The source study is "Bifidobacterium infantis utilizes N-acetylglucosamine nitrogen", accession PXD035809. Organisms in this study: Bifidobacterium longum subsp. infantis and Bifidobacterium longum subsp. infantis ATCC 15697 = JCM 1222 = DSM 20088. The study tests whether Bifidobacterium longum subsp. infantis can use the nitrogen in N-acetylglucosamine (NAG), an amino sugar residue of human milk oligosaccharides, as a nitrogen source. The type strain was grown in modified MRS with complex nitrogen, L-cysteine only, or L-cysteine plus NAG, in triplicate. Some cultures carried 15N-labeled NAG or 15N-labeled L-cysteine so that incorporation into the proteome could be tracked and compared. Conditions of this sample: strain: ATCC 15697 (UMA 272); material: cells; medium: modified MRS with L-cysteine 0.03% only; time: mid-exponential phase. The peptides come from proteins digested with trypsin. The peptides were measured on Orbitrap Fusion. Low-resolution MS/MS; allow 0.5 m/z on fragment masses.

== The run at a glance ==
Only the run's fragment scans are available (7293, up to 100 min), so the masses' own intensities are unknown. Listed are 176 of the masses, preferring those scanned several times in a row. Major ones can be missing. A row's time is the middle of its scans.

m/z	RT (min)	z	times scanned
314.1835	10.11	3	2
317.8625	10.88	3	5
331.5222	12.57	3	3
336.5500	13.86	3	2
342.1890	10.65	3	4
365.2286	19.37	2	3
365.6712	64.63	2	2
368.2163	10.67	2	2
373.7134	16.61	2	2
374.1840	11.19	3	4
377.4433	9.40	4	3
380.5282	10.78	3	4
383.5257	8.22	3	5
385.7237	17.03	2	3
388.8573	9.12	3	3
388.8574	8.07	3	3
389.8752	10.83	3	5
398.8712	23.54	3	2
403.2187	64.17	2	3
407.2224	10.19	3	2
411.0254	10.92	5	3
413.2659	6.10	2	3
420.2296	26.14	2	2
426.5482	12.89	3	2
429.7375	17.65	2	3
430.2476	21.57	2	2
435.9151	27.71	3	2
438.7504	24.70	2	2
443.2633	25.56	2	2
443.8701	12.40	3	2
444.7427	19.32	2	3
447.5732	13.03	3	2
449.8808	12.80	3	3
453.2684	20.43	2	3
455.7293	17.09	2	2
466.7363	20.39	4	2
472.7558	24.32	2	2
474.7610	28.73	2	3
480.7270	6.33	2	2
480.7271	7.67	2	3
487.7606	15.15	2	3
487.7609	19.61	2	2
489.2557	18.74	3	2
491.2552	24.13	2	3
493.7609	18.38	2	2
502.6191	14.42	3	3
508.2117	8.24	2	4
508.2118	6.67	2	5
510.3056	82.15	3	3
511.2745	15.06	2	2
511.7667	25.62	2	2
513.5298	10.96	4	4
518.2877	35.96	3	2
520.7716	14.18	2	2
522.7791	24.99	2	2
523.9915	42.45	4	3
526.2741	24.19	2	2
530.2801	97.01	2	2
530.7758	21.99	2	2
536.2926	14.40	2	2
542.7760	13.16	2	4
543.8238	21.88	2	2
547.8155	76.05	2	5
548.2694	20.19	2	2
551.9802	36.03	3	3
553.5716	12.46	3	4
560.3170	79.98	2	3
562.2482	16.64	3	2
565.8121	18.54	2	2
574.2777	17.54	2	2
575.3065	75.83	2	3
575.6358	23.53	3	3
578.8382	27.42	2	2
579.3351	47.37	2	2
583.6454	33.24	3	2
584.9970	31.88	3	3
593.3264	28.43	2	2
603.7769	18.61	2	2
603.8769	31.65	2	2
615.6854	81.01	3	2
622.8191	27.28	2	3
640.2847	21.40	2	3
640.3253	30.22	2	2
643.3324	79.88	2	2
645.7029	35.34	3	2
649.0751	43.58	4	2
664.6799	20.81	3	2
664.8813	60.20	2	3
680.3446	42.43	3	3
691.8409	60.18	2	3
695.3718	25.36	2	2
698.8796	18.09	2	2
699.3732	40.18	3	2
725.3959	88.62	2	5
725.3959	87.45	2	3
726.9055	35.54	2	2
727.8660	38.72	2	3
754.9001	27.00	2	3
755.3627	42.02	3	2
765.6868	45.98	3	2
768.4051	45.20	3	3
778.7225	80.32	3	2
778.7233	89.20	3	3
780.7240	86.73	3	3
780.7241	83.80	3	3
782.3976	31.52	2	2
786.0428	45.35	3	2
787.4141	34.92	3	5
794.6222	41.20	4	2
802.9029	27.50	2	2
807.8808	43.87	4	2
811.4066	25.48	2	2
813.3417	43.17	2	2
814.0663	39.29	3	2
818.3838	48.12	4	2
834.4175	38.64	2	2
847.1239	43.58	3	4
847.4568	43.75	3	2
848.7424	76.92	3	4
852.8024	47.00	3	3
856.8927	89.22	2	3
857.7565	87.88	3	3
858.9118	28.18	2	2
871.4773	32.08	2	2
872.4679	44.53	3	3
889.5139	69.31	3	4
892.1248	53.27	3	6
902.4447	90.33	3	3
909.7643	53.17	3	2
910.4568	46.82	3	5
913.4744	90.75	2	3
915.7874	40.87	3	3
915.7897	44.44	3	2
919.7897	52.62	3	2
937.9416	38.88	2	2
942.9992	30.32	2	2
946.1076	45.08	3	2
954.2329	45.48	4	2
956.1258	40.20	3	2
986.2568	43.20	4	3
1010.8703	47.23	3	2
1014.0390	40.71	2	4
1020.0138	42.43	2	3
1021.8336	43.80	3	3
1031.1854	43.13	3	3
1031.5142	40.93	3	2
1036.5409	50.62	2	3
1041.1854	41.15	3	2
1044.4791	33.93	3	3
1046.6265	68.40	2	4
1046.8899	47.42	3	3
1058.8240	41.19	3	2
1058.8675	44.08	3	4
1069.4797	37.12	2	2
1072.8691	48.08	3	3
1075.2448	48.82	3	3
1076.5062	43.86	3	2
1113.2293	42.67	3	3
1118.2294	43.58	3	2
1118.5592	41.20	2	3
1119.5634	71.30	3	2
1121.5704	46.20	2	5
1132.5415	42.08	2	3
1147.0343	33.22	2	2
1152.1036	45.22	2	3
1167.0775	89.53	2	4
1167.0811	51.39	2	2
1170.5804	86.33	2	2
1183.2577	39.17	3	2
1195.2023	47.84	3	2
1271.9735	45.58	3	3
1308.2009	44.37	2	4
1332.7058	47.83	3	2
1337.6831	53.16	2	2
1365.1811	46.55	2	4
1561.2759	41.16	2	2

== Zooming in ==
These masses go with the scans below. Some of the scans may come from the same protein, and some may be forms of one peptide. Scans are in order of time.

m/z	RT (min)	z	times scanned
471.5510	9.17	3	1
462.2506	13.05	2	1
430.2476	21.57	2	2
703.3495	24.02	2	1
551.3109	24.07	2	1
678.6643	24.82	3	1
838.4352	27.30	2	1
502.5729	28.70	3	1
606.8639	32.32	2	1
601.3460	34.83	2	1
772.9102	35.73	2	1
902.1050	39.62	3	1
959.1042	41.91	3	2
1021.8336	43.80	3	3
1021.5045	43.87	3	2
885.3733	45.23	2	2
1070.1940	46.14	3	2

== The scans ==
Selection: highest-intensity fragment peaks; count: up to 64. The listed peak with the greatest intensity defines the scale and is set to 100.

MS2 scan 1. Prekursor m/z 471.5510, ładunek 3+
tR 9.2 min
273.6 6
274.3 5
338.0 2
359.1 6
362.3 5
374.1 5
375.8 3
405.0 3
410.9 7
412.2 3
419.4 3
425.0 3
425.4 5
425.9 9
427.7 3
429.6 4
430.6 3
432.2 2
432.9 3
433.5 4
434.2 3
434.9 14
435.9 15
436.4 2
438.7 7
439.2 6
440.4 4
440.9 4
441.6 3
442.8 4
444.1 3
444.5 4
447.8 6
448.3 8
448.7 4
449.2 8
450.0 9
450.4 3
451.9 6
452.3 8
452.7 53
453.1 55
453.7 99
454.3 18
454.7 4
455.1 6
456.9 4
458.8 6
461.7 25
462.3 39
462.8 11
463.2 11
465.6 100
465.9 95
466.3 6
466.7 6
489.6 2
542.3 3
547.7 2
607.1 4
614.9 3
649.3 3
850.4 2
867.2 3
Identified fragments: 465.6 (parent-H2O+++)
Top candidate: EAEAHEAEDKQR (confidence 0.25)
Source protein: Chaperone protein DnaK (dnaK, B7GT47), if the peptide is right

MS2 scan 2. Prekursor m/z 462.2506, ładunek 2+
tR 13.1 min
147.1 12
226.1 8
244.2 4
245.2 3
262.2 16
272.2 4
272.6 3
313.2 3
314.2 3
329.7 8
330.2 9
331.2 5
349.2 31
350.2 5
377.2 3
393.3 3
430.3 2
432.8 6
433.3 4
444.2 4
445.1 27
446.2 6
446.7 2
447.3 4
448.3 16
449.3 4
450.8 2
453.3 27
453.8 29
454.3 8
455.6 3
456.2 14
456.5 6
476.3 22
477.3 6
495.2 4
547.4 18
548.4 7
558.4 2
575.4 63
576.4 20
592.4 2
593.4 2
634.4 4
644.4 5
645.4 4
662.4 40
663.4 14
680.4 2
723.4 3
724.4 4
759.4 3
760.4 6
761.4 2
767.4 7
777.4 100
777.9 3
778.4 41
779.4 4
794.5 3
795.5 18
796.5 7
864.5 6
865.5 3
Identified fragments: 147.1 (y1), 244.2 (y2-H2O), 262.2 (y2), 349.2 (y3 or a3), 377.2 (b3), 430.3 (y4-H2O), 448.3 (y4), 449.3 (y4 isotope), 453.3 (parent-H2O++), 476.3 (b4), 477.3 (b4 isotope), 547.4 (y5), 548.4 (y5 isotope), 558.4 (b5-NH3), 575.4 (b5), 576.4 (b5 isotope), 634.4 (a6), 644.4 (b6-H2O), 662.4 (b6), 663.4 (b6 isotope), 759.4 (b7-H2O), 760.4 (b7-NH3), 761.4 (b7-NH3 isotope), 767.4 (y7), 777.4 (b7)
Top candidate: RGYVVSDK (confidence 0.99)
Source protein: Small ribosomal subunit protein uS17 (rpsQ, B7GND1)

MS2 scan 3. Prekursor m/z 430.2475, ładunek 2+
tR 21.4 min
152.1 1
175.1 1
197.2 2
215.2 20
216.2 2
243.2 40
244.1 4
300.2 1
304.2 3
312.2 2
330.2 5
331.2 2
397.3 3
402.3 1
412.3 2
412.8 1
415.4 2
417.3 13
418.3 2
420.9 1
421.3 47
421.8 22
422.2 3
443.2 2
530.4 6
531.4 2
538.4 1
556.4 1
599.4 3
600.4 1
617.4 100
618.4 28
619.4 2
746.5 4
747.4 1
Identified fragments: 175.1 (y1), 215.2 (a2), 243.2 (b2), 304.2 (y2), 312.2 (b3-H2O), 330.2 (b3), 417.3 (y3), 418.3 (y3 isotope), 421.3 (parent-H2O++), 443.2 (b4), 530.4 (y4), 531.4 (y4 isotope), 556.4 (b5), 599.4 (y5-H2O), 617.4 (y5), 618.4 (y5 isotope), 746.5 (y6), 747.4 (y6 isotope)
Top candidate: LESIIER (confidence 0.90) or LESLLER (confidence 0.10)
Mass alone cannot separate the I and L versions.
Source protein: Small ribosomal subunit protein uS17 (rpsQ, B7GND1)

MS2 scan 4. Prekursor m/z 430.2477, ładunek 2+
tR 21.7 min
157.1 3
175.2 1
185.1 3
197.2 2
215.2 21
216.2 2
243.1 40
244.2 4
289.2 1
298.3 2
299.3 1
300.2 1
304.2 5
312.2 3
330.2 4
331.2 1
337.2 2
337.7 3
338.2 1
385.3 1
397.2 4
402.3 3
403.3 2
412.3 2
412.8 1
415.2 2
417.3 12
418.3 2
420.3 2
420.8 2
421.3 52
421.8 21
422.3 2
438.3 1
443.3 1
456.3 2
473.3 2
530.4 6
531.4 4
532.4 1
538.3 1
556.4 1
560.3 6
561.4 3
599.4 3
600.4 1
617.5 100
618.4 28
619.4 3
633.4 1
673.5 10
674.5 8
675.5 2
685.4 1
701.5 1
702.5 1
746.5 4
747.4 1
The same precursor as scan 3 and at about the same time. Recurring here: that scan's b2, b3, y2, y3, y4, y5 and y6.
Identified fragments: 157.1 (y1-H2O), 215.2 (a2), 243.1 (b2), 304.2 (y2), 312.2 (b3-H2O), 330.2 (b3), 417.3 (y3), 418.3 (y3 isotope), 421.3 (parent-H2O++), 530.4 (y4), 599.4 (y5-H2O), 617.5 (y5), 618.4 (y5 isotope), 746.5 (y6), 747.4 (y6 isotope)
Top candidate: LESIIER (confidence 0.90) or LESLLER (confidence 0.10)
Mass alone cannot separate the I and L versions.
Source protein: Small ribosomal subunit protein uS17 (rpsQ, B7GND1)

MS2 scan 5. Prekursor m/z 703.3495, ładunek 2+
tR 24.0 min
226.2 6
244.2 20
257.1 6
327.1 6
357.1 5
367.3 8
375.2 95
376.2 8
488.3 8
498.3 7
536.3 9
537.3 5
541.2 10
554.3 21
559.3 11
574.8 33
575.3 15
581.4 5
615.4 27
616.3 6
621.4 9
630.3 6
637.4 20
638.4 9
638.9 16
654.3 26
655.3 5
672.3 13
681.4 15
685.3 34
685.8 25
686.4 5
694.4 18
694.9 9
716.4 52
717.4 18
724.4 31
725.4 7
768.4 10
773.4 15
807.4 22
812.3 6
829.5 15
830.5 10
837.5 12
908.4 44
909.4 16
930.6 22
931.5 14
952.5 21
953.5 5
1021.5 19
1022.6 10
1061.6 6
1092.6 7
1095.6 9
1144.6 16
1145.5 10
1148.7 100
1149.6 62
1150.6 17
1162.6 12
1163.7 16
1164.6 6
Identified fragments: 226.2 (y2-H2O), 244.2 (y2), 327.1 (b3-H2O), 559.3 (b5-H2O), 574.8 (y12++), 615.4 (y7), 616.3 (y7 isotope), 638.9 (y13++), 672.3 (b6-H2O), 694.4 (parent-H2O++), 716.4 (y8), 717.4 (y8 isotope), 773.4 (b7-H2O), 829.5 (y9), 830.5 (y9 isotope), 930.6 (y10), 931.5 (y10 isotope), 1021.5 (a11), 1061.6 (y11), 1144.6 (b12-H2O), 1148.7 (y12), 1149.6 (y12 isotope), 1162.6 (b12)
Top candidate: EQSMTITGGSGLPK (confidence 0.99)
Source protein: Chaperone protein DnaK (dnaK, B7GT47)

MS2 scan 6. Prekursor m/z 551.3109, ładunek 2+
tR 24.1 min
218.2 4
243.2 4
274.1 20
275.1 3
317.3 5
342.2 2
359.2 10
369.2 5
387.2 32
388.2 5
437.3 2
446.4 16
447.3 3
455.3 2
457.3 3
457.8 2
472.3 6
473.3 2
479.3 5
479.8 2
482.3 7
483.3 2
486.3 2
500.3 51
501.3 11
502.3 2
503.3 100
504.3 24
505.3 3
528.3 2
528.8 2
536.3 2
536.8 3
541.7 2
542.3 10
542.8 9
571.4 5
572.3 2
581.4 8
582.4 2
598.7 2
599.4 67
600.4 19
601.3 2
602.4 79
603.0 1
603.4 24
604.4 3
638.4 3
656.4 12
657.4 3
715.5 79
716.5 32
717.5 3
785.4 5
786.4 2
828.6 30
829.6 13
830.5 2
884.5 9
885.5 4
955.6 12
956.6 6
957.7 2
Identified fragments: 218.2 (y2), 274.1 (b3), 317.3 (y3), 359.2 (a4), 369.2 (b4-H2O), 387.2 (b4), 388.2 (b4 isotope), 446.4 (y4), 447.3 (y4 isotope), 472.3 (a5), 479.3 (y9++), 482.3 (b5-H2O), 483.3 (b5-H2O isotope), 500.3 (b5), 501.3 (b5 isotope), 503.3 (y5), 504.3 (y5 isotope), 542.3 (parent-H2O++), 571.4 (a6), 581.4 (b6-H2O), 582.4 (b6-H2O isotope), 599.4 (b6), 600.4 (b6 isotope), 602.4 (y6), 638.4 (b7-H2O), 656.4 (b7), 657.4 (b7 isotope), 715.5 (y7), 716.5 (y7 isotope), 785.4 (b8), 786.4 (b8 isotope), 828.6 (y8), 829.6 (y8 isotope), 884.5 (b9), 885.5 (b9 isotope), 955.6 (b10), 956.6 (b10 isotope)
Top candidate: SGEILVGEVAK (confidence 0.99)
Source protein: Chaperone protein DnaK (dnaK, B7GT47)

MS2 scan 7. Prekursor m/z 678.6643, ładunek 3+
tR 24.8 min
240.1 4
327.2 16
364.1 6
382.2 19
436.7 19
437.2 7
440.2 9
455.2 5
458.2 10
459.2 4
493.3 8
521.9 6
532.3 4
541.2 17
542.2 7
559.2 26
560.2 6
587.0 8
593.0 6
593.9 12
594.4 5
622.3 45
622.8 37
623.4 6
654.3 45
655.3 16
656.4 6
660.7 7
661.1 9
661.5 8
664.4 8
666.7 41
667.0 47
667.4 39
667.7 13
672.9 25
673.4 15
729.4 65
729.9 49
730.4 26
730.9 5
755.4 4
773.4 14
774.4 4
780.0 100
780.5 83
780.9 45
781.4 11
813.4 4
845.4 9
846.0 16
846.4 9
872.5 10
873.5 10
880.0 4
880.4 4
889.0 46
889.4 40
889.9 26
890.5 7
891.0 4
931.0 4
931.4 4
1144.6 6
Identified fragments: 240.1 (b2-H2O), 327.2 (b3-H2O), 436.7 (y7++), 458.2 (b4-H2O), 493.3 (y8++), 521.9 (y9++), 532.3 (y4), 559.2 (b5-H2O), 593.9 (y11++), 622.3 (y12++), 729.4 (y14++), 773.4 (b7-H2O), 780.0 (y15++), 845.4 (y16++), 872.5 (y7), 880.0 (y17-H2O++), 889.0 (y17++), 1144.6 (b12-H2O)
Top candidate: EQSMTITGGSGLPKDEIDR (confidence 0.99)
Source protein: Chaperone protein DnaK (dnaK, B7GT47)

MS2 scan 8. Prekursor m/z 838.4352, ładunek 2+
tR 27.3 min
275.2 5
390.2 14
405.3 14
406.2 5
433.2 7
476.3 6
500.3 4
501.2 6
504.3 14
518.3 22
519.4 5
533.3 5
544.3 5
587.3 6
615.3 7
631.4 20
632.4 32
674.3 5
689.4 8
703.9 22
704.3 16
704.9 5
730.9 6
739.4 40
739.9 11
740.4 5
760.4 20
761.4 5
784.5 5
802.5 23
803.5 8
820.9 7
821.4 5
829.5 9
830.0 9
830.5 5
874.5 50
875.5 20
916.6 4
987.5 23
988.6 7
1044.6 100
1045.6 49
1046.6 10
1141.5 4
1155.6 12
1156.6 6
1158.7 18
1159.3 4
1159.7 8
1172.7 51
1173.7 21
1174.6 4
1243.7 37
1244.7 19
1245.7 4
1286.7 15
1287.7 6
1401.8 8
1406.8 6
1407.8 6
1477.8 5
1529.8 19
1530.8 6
Identified fragments: 275.2 (y3), 390.2 (y4), 405.3 (a4), 433.2 (b4), 476.3 (a5), 500.3 (y5-H2O), 501.2 (y5-NH3), 504.3 (b5), 518.3 (y5), 519.4 (y5 isotope), 615.3 (b6-NH3), 631.4 (y6), 632.4 (b6), 689.4 (b7), 703.9 (y13++), 739.4 (y14++), 760.4 (y7), 761.4 (y7 isotope), 784.5 (b8-H2O), 802.5 (b8), 803.5 (b8 isotope), 829.5 (parent-H2O++), 874.5 (y8), 875.5 (y8 isotope), 916.6 (b9), 987.5 (y9), 988.6 (y9 isotope), 1044.6 (y10), 1155.6 (y11-NH3), 1156.6 (y11-NH3 isotope), 1158.7 (b11), 1172.7 (y11), 1173.7 (y11 isotope), 1243.7 (y12), 1244.7 (y12 isotope), 1286.7 (b12), 1287.7 (b12 isotope), 1401.8 (b13), 1406.8 (y13), 1407.8 (y13 isotope), 1477.8 (y14), 1529.8 (b15), 1530.8 (b15 isotope)
Top candidate: VVAYAQGLNEIQDGAK (confidence 0.99)
Source protein: 6-phosphogluconate dehydrogenase, decarboxylating (Blon_0207, B7GTB3)

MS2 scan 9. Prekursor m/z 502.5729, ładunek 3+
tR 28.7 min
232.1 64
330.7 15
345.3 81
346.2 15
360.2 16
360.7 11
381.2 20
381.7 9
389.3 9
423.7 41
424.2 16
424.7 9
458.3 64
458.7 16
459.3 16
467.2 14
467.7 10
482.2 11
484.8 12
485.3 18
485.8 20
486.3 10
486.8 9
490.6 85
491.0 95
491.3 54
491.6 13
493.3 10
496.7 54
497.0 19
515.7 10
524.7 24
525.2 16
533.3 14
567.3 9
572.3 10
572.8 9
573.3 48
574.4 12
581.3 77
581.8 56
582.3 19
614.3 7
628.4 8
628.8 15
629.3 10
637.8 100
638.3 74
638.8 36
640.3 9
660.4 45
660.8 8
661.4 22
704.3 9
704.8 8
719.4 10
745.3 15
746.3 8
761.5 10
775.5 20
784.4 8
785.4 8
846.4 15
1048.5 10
Identified fragments: 232.1 (y2), 330.7 (y6++), 345.3 (y3), 381.2 (y7++), 423.7 (b7++), 458.3 (y4), 467.2 (b8++ or b4-H2O), 485.3 (b4), 496.7 (parent-H2O+++), 515.7 (b9-H2O++), 524.7 (b9++), 572.3 (b10-H2O++), 573.3 (y5), 574.4 (y5 isotope), 581.3 (b10++), 614.3 (b5), 628.8 (b11-H2O++), 637.8 (b11++), 660.4 (y6), 745.3 (b6), 746.3 (b6 isotope), 761.5 (y7), 846.4 (b7), 1048.5 (b9)
Top candidate: AHFEEMTSDLLGR (confidence 0.99)
Source protein: Chaperone protein DnaK (dnaK, B7GT47)

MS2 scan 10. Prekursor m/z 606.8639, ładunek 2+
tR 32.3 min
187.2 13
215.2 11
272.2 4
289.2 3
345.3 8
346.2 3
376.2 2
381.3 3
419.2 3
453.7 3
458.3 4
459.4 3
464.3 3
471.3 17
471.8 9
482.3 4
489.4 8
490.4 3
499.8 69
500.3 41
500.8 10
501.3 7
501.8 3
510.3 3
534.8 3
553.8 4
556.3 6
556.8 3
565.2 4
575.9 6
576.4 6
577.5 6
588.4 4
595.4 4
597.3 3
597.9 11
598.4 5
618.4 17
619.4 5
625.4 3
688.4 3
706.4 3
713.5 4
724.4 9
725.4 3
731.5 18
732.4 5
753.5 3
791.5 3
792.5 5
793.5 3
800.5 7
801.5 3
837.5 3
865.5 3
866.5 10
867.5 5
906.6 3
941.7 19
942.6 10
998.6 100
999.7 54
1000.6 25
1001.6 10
Identified fragments: 187.2 (a2), 215.2 (b2), 289.2 (y3), 464.3 (b5-H2O), 471.3 (y5-H2O or y9++), 482.3 (b5), 489.4 (y5), 490.4 (y5 isotope), 499.8 (y10++), 595.4 (b6), 597.9 (parent-H2O++), 618.4 (y6), 619.4 (y6 isotope), 706.4 (b7-H2O), 713.5 (y7-H2O), 724.4 (b7), 725.4 (b7 isotope), 731.5 (y7), 732.4 (y7 isotope), 906.6 (b9-H2O), 941.7 (y9), 942.6 (y9 isotope), 998.6 (y10), 999.7 (y10 isotope)
Top candidate: TLGPILESIAAK (confidence 0.99)
Source protein: 6-phosphogluconate dehydrogenase, decarboxylating (Blon_0207, B7GTB3)

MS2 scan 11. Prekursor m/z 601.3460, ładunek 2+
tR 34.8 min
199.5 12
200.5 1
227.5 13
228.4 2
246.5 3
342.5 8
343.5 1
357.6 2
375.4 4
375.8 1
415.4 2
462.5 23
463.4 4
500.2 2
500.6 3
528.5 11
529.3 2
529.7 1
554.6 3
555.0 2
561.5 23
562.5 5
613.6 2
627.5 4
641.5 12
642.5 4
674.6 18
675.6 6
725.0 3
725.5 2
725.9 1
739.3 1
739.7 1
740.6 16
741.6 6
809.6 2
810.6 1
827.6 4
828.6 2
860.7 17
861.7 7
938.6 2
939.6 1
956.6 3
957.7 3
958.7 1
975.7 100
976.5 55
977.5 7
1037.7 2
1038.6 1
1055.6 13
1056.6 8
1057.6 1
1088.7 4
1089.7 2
Identified fragments: 199.5 (a2), 227.5 (b2), 246.5 (y2), 342.5 (b3), 375.4 (y3), 462.5 (y4), 463.4 (y4 isotope), 528.5 (b4), 529.3 (b4 isotope), 561.5 (y5), 562.5 (y5 isotope), 613.6 (a5), 641.5 (b5), 642.5 (b5 isotope), 674.6 (y6), 675.6 (y6 isotope), 740.6 (b6), 741.6 (b6 isotope), 809.6 (b7-H2O), 810.6 (b7-H2O isotope), 827.6 (b7), 828.6 (b7 isotope), 860.7 (y7), 861.7 (y7 isotope), 956.6 (b8), 975.7 (y8), 1055.6 (b9), 1056.6 (b9 isotope), 1088.7 (y9), 1089.7 (y9 isotope)
Top candidate: IIDWLVSEVK (confidence 0.99)
Source protein: Chaperone protein DnaK (dnaK, B7GT47)

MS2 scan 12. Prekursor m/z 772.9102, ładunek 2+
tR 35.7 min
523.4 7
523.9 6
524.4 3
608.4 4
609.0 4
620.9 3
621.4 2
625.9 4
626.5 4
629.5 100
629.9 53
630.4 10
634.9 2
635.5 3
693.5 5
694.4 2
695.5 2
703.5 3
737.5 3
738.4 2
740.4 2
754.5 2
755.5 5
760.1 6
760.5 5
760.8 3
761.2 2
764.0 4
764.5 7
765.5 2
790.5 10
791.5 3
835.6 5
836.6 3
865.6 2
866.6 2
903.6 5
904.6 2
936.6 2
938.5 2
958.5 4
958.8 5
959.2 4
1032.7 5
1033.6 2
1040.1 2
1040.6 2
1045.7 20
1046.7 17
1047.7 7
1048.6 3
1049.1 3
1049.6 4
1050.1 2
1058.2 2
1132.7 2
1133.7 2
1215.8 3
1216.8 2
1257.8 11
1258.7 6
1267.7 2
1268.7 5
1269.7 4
Identified fragments: 629.5 (y11++), 703.5 (y6), 737.5 (b6-H2O), 755.5 (b6), 790.5 (y7), 791.5 (y7 isotope), 903.6 (y8), 904.6 (y8 isotope), 1032.7 (y9), 1033.6 (y9 isotope), 1257.8 (y11), 1258.7 (y11 isotope), 1267.7 (b11)
Top candidate: WTPQEISAQILMK (confidence 0.99)
Source protein: Chaperone protein DnaK (dnaK, B7GT47)

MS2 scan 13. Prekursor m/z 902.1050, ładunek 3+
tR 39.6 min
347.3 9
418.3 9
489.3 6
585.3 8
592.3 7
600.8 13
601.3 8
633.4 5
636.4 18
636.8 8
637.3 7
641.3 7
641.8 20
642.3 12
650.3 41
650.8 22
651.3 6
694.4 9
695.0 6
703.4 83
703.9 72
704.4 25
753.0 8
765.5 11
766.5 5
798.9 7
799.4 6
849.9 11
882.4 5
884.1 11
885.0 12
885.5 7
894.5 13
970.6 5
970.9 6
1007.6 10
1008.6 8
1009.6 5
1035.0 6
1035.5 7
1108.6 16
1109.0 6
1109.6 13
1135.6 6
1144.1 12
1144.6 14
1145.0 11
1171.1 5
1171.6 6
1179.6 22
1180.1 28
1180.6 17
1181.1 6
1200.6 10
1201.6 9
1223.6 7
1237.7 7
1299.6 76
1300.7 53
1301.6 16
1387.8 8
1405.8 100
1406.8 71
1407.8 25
Identified fragments: 347.3 (y3), 418.3 (y4), 489.3 (y5), 600.8 (b11++), 636.4 (y6), 641.3 (b12-H2O++), 650.3 (b12++), 694.4 (y13-H2O++), 703.4 (y13++), 753.0 (y14++), 765.5 (y7), 766.5 (y7 isotope), 798.9 (b15++), 882.4 (b8), 894.5 (y8), 970.6 (b18++), 1007.6 (y9), 1008.6 (y9 isotope), 1035.0 (b19++), 1108.6 (y10), 1144.1 (b21++), 1179.6 (b22++), 1200.6 (b11), 1201.6 (b11 isotope), 1237.7 (y11), 1299.6 (b12), 1300.7 (b12 isotope), 1387.8 (y13-H2O), 1405.8 (y13), 1406.8 (y13 isotope)
Top candidate: LMNEHGAEGNFVPAETLEEFAASLK (confidence 0.99)
Source protein: 6-phosphogluconate dehydrogenase, decarboxylating (Blon_0207, B7GTB3)

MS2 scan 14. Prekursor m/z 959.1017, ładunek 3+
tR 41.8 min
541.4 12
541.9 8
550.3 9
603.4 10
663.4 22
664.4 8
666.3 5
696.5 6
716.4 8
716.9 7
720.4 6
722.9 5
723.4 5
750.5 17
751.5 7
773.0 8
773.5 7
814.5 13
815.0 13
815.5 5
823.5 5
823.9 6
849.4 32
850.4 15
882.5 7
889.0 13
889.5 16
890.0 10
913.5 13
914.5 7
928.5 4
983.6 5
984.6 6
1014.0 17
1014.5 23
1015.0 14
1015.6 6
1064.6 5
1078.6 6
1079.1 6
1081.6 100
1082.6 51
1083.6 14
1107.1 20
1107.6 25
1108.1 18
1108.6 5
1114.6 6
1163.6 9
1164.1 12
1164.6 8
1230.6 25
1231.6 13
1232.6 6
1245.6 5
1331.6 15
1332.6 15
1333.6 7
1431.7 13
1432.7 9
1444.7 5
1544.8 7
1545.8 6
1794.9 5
Identified fragments: 541.4 (y9++), 550.3 (b5), 603.4 (y5), 663.4 (b6), 664.4 (b6 isotope), 666.3 (y11++), 716.4 (b14++), 720.4 (b7), 722.9 (y12++), 750.5 (y6), 751.5 (y6 isotope), 814.5 (b16-H2O++), 823.5 (b16++), 849.4 (b8), 850.4 (b8 isotope), 889.0 (b17-H2O++), 913.5 (y7), 914.5 (y7 isotope), 928.5 (b9-H2O), 984.6 (y8), 1014.0 (y18++), 1064.6 (y9-NH3), 1078.6 (y19++), 1081.6 (y9), 1082.6 (y9 isotope), 1107.1 (y20++), 1163.6 (y21++), 1230.6 (y10), 1231.6 (y10 isotope), 1331.6 (y11), 1431.7 (b14), 1432.7 (b14 isotope), 1444.7 (y12), 1544.8 (b15), 1545.8 (b15 isotope), 1794.9 (b17)
Top candidate: DAEAYLGEPVTDAVITC[+45.9877]PAYFNDAQR (confidence 0.90)
Source protein: Chaperone protein DnaK (dnaK, B7GT47)

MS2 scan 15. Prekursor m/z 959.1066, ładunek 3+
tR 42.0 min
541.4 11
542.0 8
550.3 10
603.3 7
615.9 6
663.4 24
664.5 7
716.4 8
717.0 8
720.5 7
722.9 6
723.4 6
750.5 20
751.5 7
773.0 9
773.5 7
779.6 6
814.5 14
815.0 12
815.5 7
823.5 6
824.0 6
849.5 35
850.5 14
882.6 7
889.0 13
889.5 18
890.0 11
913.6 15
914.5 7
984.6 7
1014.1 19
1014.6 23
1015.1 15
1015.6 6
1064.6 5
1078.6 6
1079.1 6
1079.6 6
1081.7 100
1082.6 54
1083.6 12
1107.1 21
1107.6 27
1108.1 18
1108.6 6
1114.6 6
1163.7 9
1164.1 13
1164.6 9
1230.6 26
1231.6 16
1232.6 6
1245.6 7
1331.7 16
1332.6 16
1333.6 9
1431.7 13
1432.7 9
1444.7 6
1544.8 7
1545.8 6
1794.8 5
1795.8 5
The same precursor as scan 14 and at about the same time. The peaks in common include scan 14's y10, y11, y12, y12++, y18++, y19++, y20++ and y21++.
Identified fragments: 541.4 (y9++), 550.3 (b5), 603.3 (y5), 615.9 (y10++), 663.4 (b6), 664.5 (b6 isotope), 716.4 (b14++), 720.5 (b7), 722.9 (y12++), 750.5 (y6), 751.5 (y6 isotope), 814.5 (b16-H2O++), 823.5 (b16++), 849.5 (b8), 850.5 (b8 isotope), 889.0 (b17-H2O++), 913.6 (y7), 914.5 (y7 isotope), 984.6 (y8), 1014.1 (y18++), 1064.6 (y9-NH3), 1078.6 (y19++), 1081.7 (y9), 1082.6 (y9 isotope), 1107.1 (y20++), 1163.7 (y21++), 1230.6 (y10), 1231.6 (y10 isotope), 1331.7 (y11), 1332.6 (b13), 1333.6 (b13 isotope), 1431.7 (b14), 1432.7 (b14 isotope), 1444.7 (y12), 1544.8 (b15), 1545.8 (b15 isotope), 1794.8 (b17), 1795.8 (b17 isotope)
Top candidate: DAEAYLGEPVTDAVITC[+45.9877]PAYFNDAQR (confidence 0.90)
Source protein: Chaperone protein DnaK (dnaK, B7GT47)

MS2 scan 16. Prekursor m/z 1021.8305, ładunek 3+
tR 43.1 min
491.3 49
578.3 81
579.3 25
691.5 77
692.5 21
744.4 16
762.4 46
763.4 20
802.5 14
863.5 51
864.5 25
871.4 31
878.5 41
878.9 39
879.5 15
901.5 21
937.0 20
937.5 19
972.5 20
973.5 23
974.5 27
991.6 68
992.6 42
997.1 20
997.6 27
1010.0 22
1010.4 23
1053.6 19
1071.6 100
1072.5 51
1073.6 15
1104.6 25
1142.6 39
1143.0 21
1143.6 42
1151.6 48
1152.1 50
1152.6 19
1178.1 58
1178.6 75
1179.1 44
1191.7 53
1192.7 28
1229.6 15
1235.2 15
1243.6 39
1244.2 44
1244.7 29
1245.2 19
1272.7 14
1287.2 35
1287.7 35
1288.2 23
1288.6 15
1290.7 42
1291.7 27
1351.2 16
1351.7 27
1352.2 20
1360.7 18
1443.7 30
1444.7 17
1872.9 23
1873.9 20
Identified fragments: 491.3 (y5), 578.3 (y6), 579.3 (y6 isotope), 691.5 (y7), 692.5 (y7 isotope), 744.4 (y8-H2O), 762.4 (y8), 763.4 (y8 isotope), 863.5 (y9), 864.5 (y9 isotope), 871.4 (b8), 878.5 (b18-H2O++), 937.0 (b19++), 972.5 (b9), 973.5 (y10-H2O), 974.5 (y10-NH3), 991.6 (y10), 992.6 (y10 isotope), 997.1 (y21++), 1053.6 (b10-H2O), 1071.6 (b10), 1072.5 (b10 isotope), 1104.6 (y11), 1142.6 (b11), 1151.6 (b23++), 1178.1 (b24-H2O++), 1191.7 (y12), 1192.7 (y12 isotope), 1229.6 (b12), 1243.6 (b25++), 1272.7 (y13-H2O), 1287.2 (b26++), 1290.7 (y13), 1291.7 (y13 isotope), 1443.7 (b14), 1444.7 (b14 isotope), 1872.9 (b19), 1873.9 (b19 isotope)
Top candidate: SGEAPDWQTVASDVSGSVVSIQTALSN[+0.9840]GTAK (confidence 0.90)
Source protein: Peptidase S1 and S6, chymotrypsin/Hap (Blon_0102, B7GSQ3)

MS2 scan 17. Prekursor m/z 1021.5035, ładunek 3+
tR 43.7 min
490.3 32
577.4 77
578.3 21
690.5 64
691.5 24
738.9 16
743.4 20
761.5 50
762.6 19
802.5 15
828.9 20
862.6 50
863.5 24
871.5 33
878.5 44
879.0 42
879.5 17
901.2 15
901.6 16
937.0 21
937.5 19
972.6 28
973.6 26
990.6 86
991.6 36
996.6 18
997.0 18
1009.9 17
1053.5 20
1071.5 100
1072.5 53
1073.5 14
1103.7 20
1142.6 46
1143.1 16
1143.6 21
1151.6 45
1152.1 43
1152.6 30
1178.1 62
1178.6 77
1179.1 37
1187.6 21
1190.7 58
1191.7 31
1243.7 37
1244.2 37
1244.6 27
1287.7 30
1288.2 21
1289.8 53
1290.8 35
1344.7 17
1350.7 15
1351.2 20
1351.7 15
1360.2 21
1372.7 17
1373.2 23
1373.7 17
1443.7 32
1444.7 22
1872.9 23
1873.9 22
Compared with scan 16, the neutral mass is about 0.98 Da lighter. Shared peaks include scan 16's b10, b11, b14, b19, b19++, b23++, b25++ and y21++.
Identified fragments: 490.3 (y5), 577.4 (y6), 578.3 (y6 isotope), 690.5 (y7), 691.5 (y7 isotope), 743.4 (b7), 761.5 (y8), 762.6 (y8 isotope), 828.9 (b17-H2O++), 862.6 (y9), 863.5 (y9 isotope), 871.5 (b8), 878.5 (b18-H2O++), 937.0 (b19++), 972.6 (b9 or y10-H2O), 990.6 (y10), 991.6 (y10 isotope), 996.6 (y21++), 1053.5 (b10-H2O), 1071.5 (b10), 1072.5 (b10 isotope), 1103.7 (y11), 1142.6 (b11), 1151.6 (b23++), 1178.1 (b24-H2O++), 1190.7 (y12), 1191.7 (y12 isotope), 1243.7 (b25++), 1289.8 (y13), 1290.8 (y13 isotope), 1344.7 (b13), 1350.7 (y27-H2O++), 1372.7 (b28++), 1443.7 (b14), 1444.7 (b14 isotope), 1872.9 (b19), 1873.9 (b19 isotope)
Top candidate: SGEAPDWQTVASDVSGSVVSIQTALSNGTAK (confidence 0.99)
Source protein: Peptidase S1 and S6, chymotrypsin/Hap (Blon_0102, B7GSQ3)

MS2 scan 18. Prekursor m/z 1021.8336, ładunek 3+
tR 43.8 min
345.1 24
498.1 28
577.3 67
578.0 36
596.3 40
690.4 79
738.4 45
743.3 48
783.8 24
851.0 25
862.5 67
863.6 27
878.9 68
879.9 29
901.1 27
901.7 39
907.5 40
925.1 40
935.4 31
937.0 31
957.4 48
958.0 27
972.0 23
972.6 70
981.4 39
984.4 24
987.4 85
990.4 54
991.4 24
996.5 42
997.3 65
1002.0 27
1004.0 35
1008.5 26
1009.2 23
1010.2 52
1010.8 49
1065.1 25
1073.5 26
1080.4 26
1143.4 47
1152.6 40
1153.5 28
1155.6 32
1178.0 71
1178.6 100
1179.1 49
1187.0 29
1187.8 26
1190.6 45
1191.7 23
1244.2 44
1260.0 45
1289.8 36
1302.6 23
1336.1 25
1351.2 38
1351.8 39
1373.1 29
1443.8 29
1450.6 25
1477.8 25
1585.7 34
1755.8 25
Identified fragments: 345.1 (b4), 577.3 (y6), 690.4 (y7), 738.4 (y15++), 743.3 (b7), 851.0 (y18-H2O++), 862.5 (y9), 863.6 (y9 isotope), 937.0 (b19++), 990.4 (y10), 991.4 (y10 isotope), 996.5 (y21++), 1187.0 (b24++), 1190.6 (y12), 1191.7 (y12 isotope), 1289.8 (y13), 1302.6 (y26-NH3++ or y26-H2O++), 1373.1 (b28++), 1755.8 (b18-H2O)
Top candidate: SGEAPDWQTVASDVSGSVVSIQTALSNGTAK via the M+1 peak (confidence 0.80) or SGEAPDWQ[+0.9840]TVASDVSGSVVSIQTALSNGTAK (confidence 0.10)
The extra dalton could be deamidation or an isotope peak.
Source protein: Peptidase S1 and S6, chymotrypsin/Hap (Blon_0102, B7GSQ3)

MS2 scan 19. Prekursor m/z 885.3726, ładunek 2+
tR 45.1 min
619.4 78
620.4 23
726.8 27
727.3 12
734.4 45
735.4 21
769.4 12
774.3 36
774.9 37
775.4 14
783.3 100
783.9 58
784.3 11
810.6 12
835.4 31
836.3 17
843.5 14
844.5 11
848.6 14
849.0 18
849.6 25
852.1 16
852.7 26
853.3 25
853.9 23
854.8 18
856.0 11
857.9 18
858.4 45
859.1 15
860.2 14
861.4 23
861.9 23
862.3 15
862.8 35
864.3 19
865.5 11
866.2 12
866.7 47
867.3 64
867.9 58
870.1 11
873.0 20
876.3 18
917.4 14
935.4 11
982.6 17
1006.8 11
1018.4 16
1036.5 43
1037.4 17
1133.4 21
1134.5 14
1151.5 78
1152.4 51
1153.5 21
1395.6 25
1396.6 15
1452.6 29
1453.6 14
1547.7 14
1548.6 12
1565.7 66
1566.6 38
Identified fragments: 619.4 (y5), 620.4 (y5 isotope), 734.4 (y6), 735.4 (y6 isotope), 835.4 (y7), 836.3 (y7 isotope), 876.3 (parent-H2O++), 917.4 (b11-H2O), 935.4 (b11), 982.6 (y8), 1018.4 (b12-H2O), 1036.5 (b12), 1037.4 (b12 isotope), 1133.4 (b13-H2O), 1134.5 (b13-H2O isotope), 1151.5 (b13), 1152.4 (b13 isotope), 1395.6 (b15), 1396.6 (b15 isotope), 1452.6 (b16), 1453.6 (b16 isotope), 1547.7 (b17-H2O), 1548.6 (b17-H2O isotope), 1565.7 (b17), 1566.6 (b17 isotope)
Top candidate: NDGGTGDGGGFTDPFGLW (confidence 0.90)
Source protein: Peptidase S1 and S6, chymotrypsin/Hap (Blon_0102, B7GSQ3)

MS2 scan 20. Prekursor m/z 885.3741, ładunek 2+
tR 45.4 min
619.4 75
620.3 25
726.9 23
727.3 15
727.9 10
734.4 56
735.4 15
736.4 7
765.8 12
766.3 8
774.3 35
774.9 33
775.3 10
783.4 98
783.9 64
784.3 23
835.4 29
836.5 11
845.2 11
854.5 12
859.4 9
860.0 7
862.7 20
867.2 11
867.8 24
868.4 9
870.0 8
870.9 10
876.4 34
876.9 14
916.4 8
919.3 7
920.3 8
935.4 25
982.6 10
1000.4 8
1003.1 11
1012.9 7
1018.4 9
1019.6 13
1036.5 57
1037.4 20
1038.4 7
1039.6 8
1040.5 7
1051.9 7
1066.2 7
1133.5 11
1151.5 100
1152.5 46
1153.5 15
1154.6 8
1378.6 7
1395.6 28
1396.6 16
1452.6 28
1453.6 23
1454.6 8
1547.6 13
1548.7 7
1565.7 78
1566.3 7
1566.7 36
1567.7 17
Same precursor as scan 19 and at about the same time. Recurring here: scan 19's b13, b15, b16, b17, y5, y6, y7 and y8.
Identified fragments: 619.4 (y5), 620.3 (y5 isotope), 734.4 (y6), 735.4 (y6 isotope), 835.4 (y7), 836.5 (y7 isotope), 876.4 (parent-H2O++), 935.4 (b11), 982.6 (y8), 1018.4 (b12-H2O), 1036.5 (b12), 1037.4 (b12 isotope), 1039.6 (y9), 1040.5 (y9 isotope), 1133.5 (b13-H2O), 1151.5 (b13), 1152.5 (b13 isotope), 1378.6 (b15-NH3), 1395.6 (b15), 1396.6 (b15 isotope), 1452.6 (b16), 1453.6 (b16 isotope), 1547.6 (b17-H2O), 1565.7 (b17)
Top candidate: NDGGTGDGGGFTDPFGLW (confidence 0.99)
Source protein: Peptidase S1 and S6, chymotrypsin/Hap (Blon_0102, B7GSQ3)

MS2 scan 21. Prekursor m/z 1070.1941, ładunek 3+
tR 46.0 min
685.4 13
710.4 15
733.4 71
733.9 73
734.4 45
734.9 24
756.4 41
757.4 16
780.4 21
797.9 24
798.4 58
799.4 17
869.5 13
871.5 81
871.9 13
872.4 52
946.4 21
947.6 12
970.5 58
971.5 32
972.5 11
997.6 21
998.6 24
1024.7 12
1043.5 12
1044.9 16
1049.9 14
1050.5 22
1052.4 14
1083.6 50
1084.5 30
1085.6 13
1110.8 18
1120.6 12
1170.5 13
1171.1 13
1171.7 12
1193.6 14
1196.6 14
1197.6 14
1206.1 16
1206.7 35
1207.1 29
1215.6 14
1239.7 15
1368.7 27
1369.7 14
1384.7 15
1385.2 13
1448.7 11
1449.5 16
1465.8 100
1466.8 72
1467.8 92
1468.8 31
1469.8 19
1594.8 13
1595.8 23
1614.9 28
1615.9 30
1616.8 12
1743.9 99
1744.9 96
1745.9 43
Identified fragments: 685.4 (b8), 733.4 (y14++), 756.4 (y7), 757.4 (y7 isotope), 780.4 (b9-H2O), 797.9 (y15++), 798.4 (b9), 799.4 (b9 isotope), 869.5 (b10), 871.5 (y8), 970.5 (y9), 971.5 (y9 isotope), 997.6 (b11), 1050.5 (y19++), 1083.6 (y10), 1084.5 (y10 isotope), 1170.5 (y21++), 1196.6 (y11), 1206.1 (y22++), 1239.7 (b13), 1368.7 (y13 or b14), 1384.7 (b28++), 1448.7 (y14-NH3), 1449.5 (b29-H2O++), 1465.8 (y14), 1466.8 (y14 isotope), 1467.8 (b15), 1468.8 (b15 isotope), 1594.8 (y15), 1614.9 (b16), 1615.9 (b16 isotope), 1743.9 (b17), 1744.9 (b17 isotope)
Top candidate: AGAPTDATIAQLEEVFEPGDIIVDGGNSFFK (confidence 0.99)
Source protein: 6-phosphogluconate dehydrogenase, decarboxylating (Blon_0207, B7GTB3)

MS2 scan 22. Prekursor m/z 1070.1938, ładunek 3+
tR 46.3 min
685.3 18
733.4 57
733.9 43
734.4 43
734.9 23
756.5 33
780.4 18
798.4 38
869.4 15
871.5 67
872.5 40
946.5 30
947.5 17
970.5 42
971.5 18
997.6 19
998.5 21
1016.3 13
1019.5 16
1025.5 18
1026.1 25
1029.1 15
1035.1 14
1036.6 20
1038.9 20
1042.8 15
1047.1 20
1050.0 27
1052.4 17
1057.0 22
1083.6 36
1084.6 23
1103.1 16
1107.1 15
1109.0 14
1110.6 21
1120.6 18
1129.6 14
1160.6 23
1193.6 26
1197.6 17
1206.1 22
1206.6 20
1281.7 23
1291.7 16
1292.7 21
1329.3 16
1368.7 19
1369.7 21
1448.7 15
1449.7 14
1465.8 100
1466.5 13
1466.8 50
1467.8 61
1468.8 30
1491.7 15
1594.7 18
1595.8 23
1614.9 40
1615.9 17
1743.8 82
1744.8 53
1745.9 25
Same precursor as scan 21 and at about the same time. Recurring here: that scan's y8, y9, y10, y14, y14++, y15, y19++ and y22++.
Identified fragments: 685.3 (b8), 733.4 (y14++), 756.5 (y7), 780.4 (b9-H2O), 798.4 (b9), 869.4 (b10), 871.5 (y8), 970.5 (y9), 971.5 (y9 isotope), 997.6 (b11), 1050.0 (y19++), 1083.6 (y10), 1084.6 (y10 isotope), 1110.6 (b12), 1160.6 (b23-H2O++), 1206.1 (y22++), 1368.7 (y13 or b14), 1448.7 (y14-NH3), 1449.7 (y14-NH3 isotope), 1465.8 (y14), 1467.8 (b15), 1468.8 (b15 isotope), 1594.7 (y15), 1614.9 (b16), 1615.9 (b16 isotope), 1743.8 (b17), 1744.8 (b17 isotope)
Top candidate: AGAPTDATIAQLEEVFEPGDIIVDGGNSFFK (confidence 0.90)
Source protein: 6-phosphogluconate dehydrogenase, decarboxylating (Blon_0207, B7GTB3)

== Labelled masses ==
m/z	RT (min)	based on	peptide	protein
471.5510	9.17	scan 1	EAEAHEAEDKQR (only a guess)	dnaK, if the peptide is right
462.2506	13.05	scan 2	RGYVVSDK	rpsQ
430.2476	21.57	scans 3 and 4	LESIIER	rpsQ
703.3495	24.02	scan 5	EQSMTITGGSGLPK	dnaK
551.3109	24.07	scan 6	SGEILVGEVAK	dnaK
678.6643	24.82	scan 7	EQSMTITGGSGLPKDEIDR	dnaK
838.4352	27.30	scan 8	VVAYAQGLNEIQDGAK	6-phosphogluconate dehydrogenase, decarboxylating (B7GTB3)
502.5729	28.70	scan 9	AHFEEMTSDLLGR	dnaK
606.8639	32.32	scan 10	TLGPILESIAAK	6-phosphogluconate dehydrogenase, decarboxylating (B7GTB3)
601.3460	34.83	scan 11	IIDWLVSEVK	dnaK
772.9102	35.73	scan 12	WTPQEISAQILMK	dnaK
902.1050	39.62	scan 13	LMNEHGAEGNFVPAETLEEFAASLK	6-phosphogluconate dehydrogenase, decarboxylating (B7GTB3)
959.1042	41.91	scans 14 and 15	DAEAYLGEPVTDAVITC[+45.9877]PAYFNDAQR	dnaK
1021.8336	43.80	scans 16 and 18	SGEAPDWQTVASDVSGSVVSIQTALSN[+0.9840]GTAK	Peptidase S1 and S6, chymotrypsin/Hap (B7GSQ3)
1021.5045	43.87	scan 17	SGEAPDWQTVASDVSGSVVSIQTALSNGTAK	Peptidase S1 and S6, chymotrypsin/Hap (B7GSQ3)
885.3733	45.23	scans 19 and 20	NDGGTGDGGGFTDPFGLW	Peptidase S1 and S6, chymotrypsin/Hap (B7GSQ3)
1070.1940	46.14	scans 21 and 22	AGAPTDATIAQLEEVFEPGDIIVDGGNSFFK	6-phosphogluconate dehydrogenase, decarboxylating (B7GTB3)

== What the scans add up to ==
- Scans 2, 3 and 4: 2 peptides of Small ribosomal subunit protein uS17 (rpsQ, B7GND1). These scans cover residues 12-19 and 78-84 of its 86 residues.
- Scans 5, 6, 7, 9, 11, 12, 14 and 15: 7 peptides of Chaperone protein DnaK (dnaK, B7GT47). These scans cover residues 45-55, 86-98, 102-127, 213-222, 281-293 and 475-493 of its 631 residues. Scan 1 may belong here too.
- Scans 8, 10, 13, 21 and 22: 4 peptides of 6-phosphogluconate dehydrogenase, decarboxylating (Blon_0207, B7GTB3). These scans cover residues 69-93, 104-134, 179-190 and 362-377 of its 509 residues.
- Scans 16, 17, 18, 19 and 20: 2 peptides of Peptidase S1 and S6, chymotrypsin/Hap (Blon_0102, B7GSQ3). These scans cover residues 307-337 and 666-683 of its 683 residues.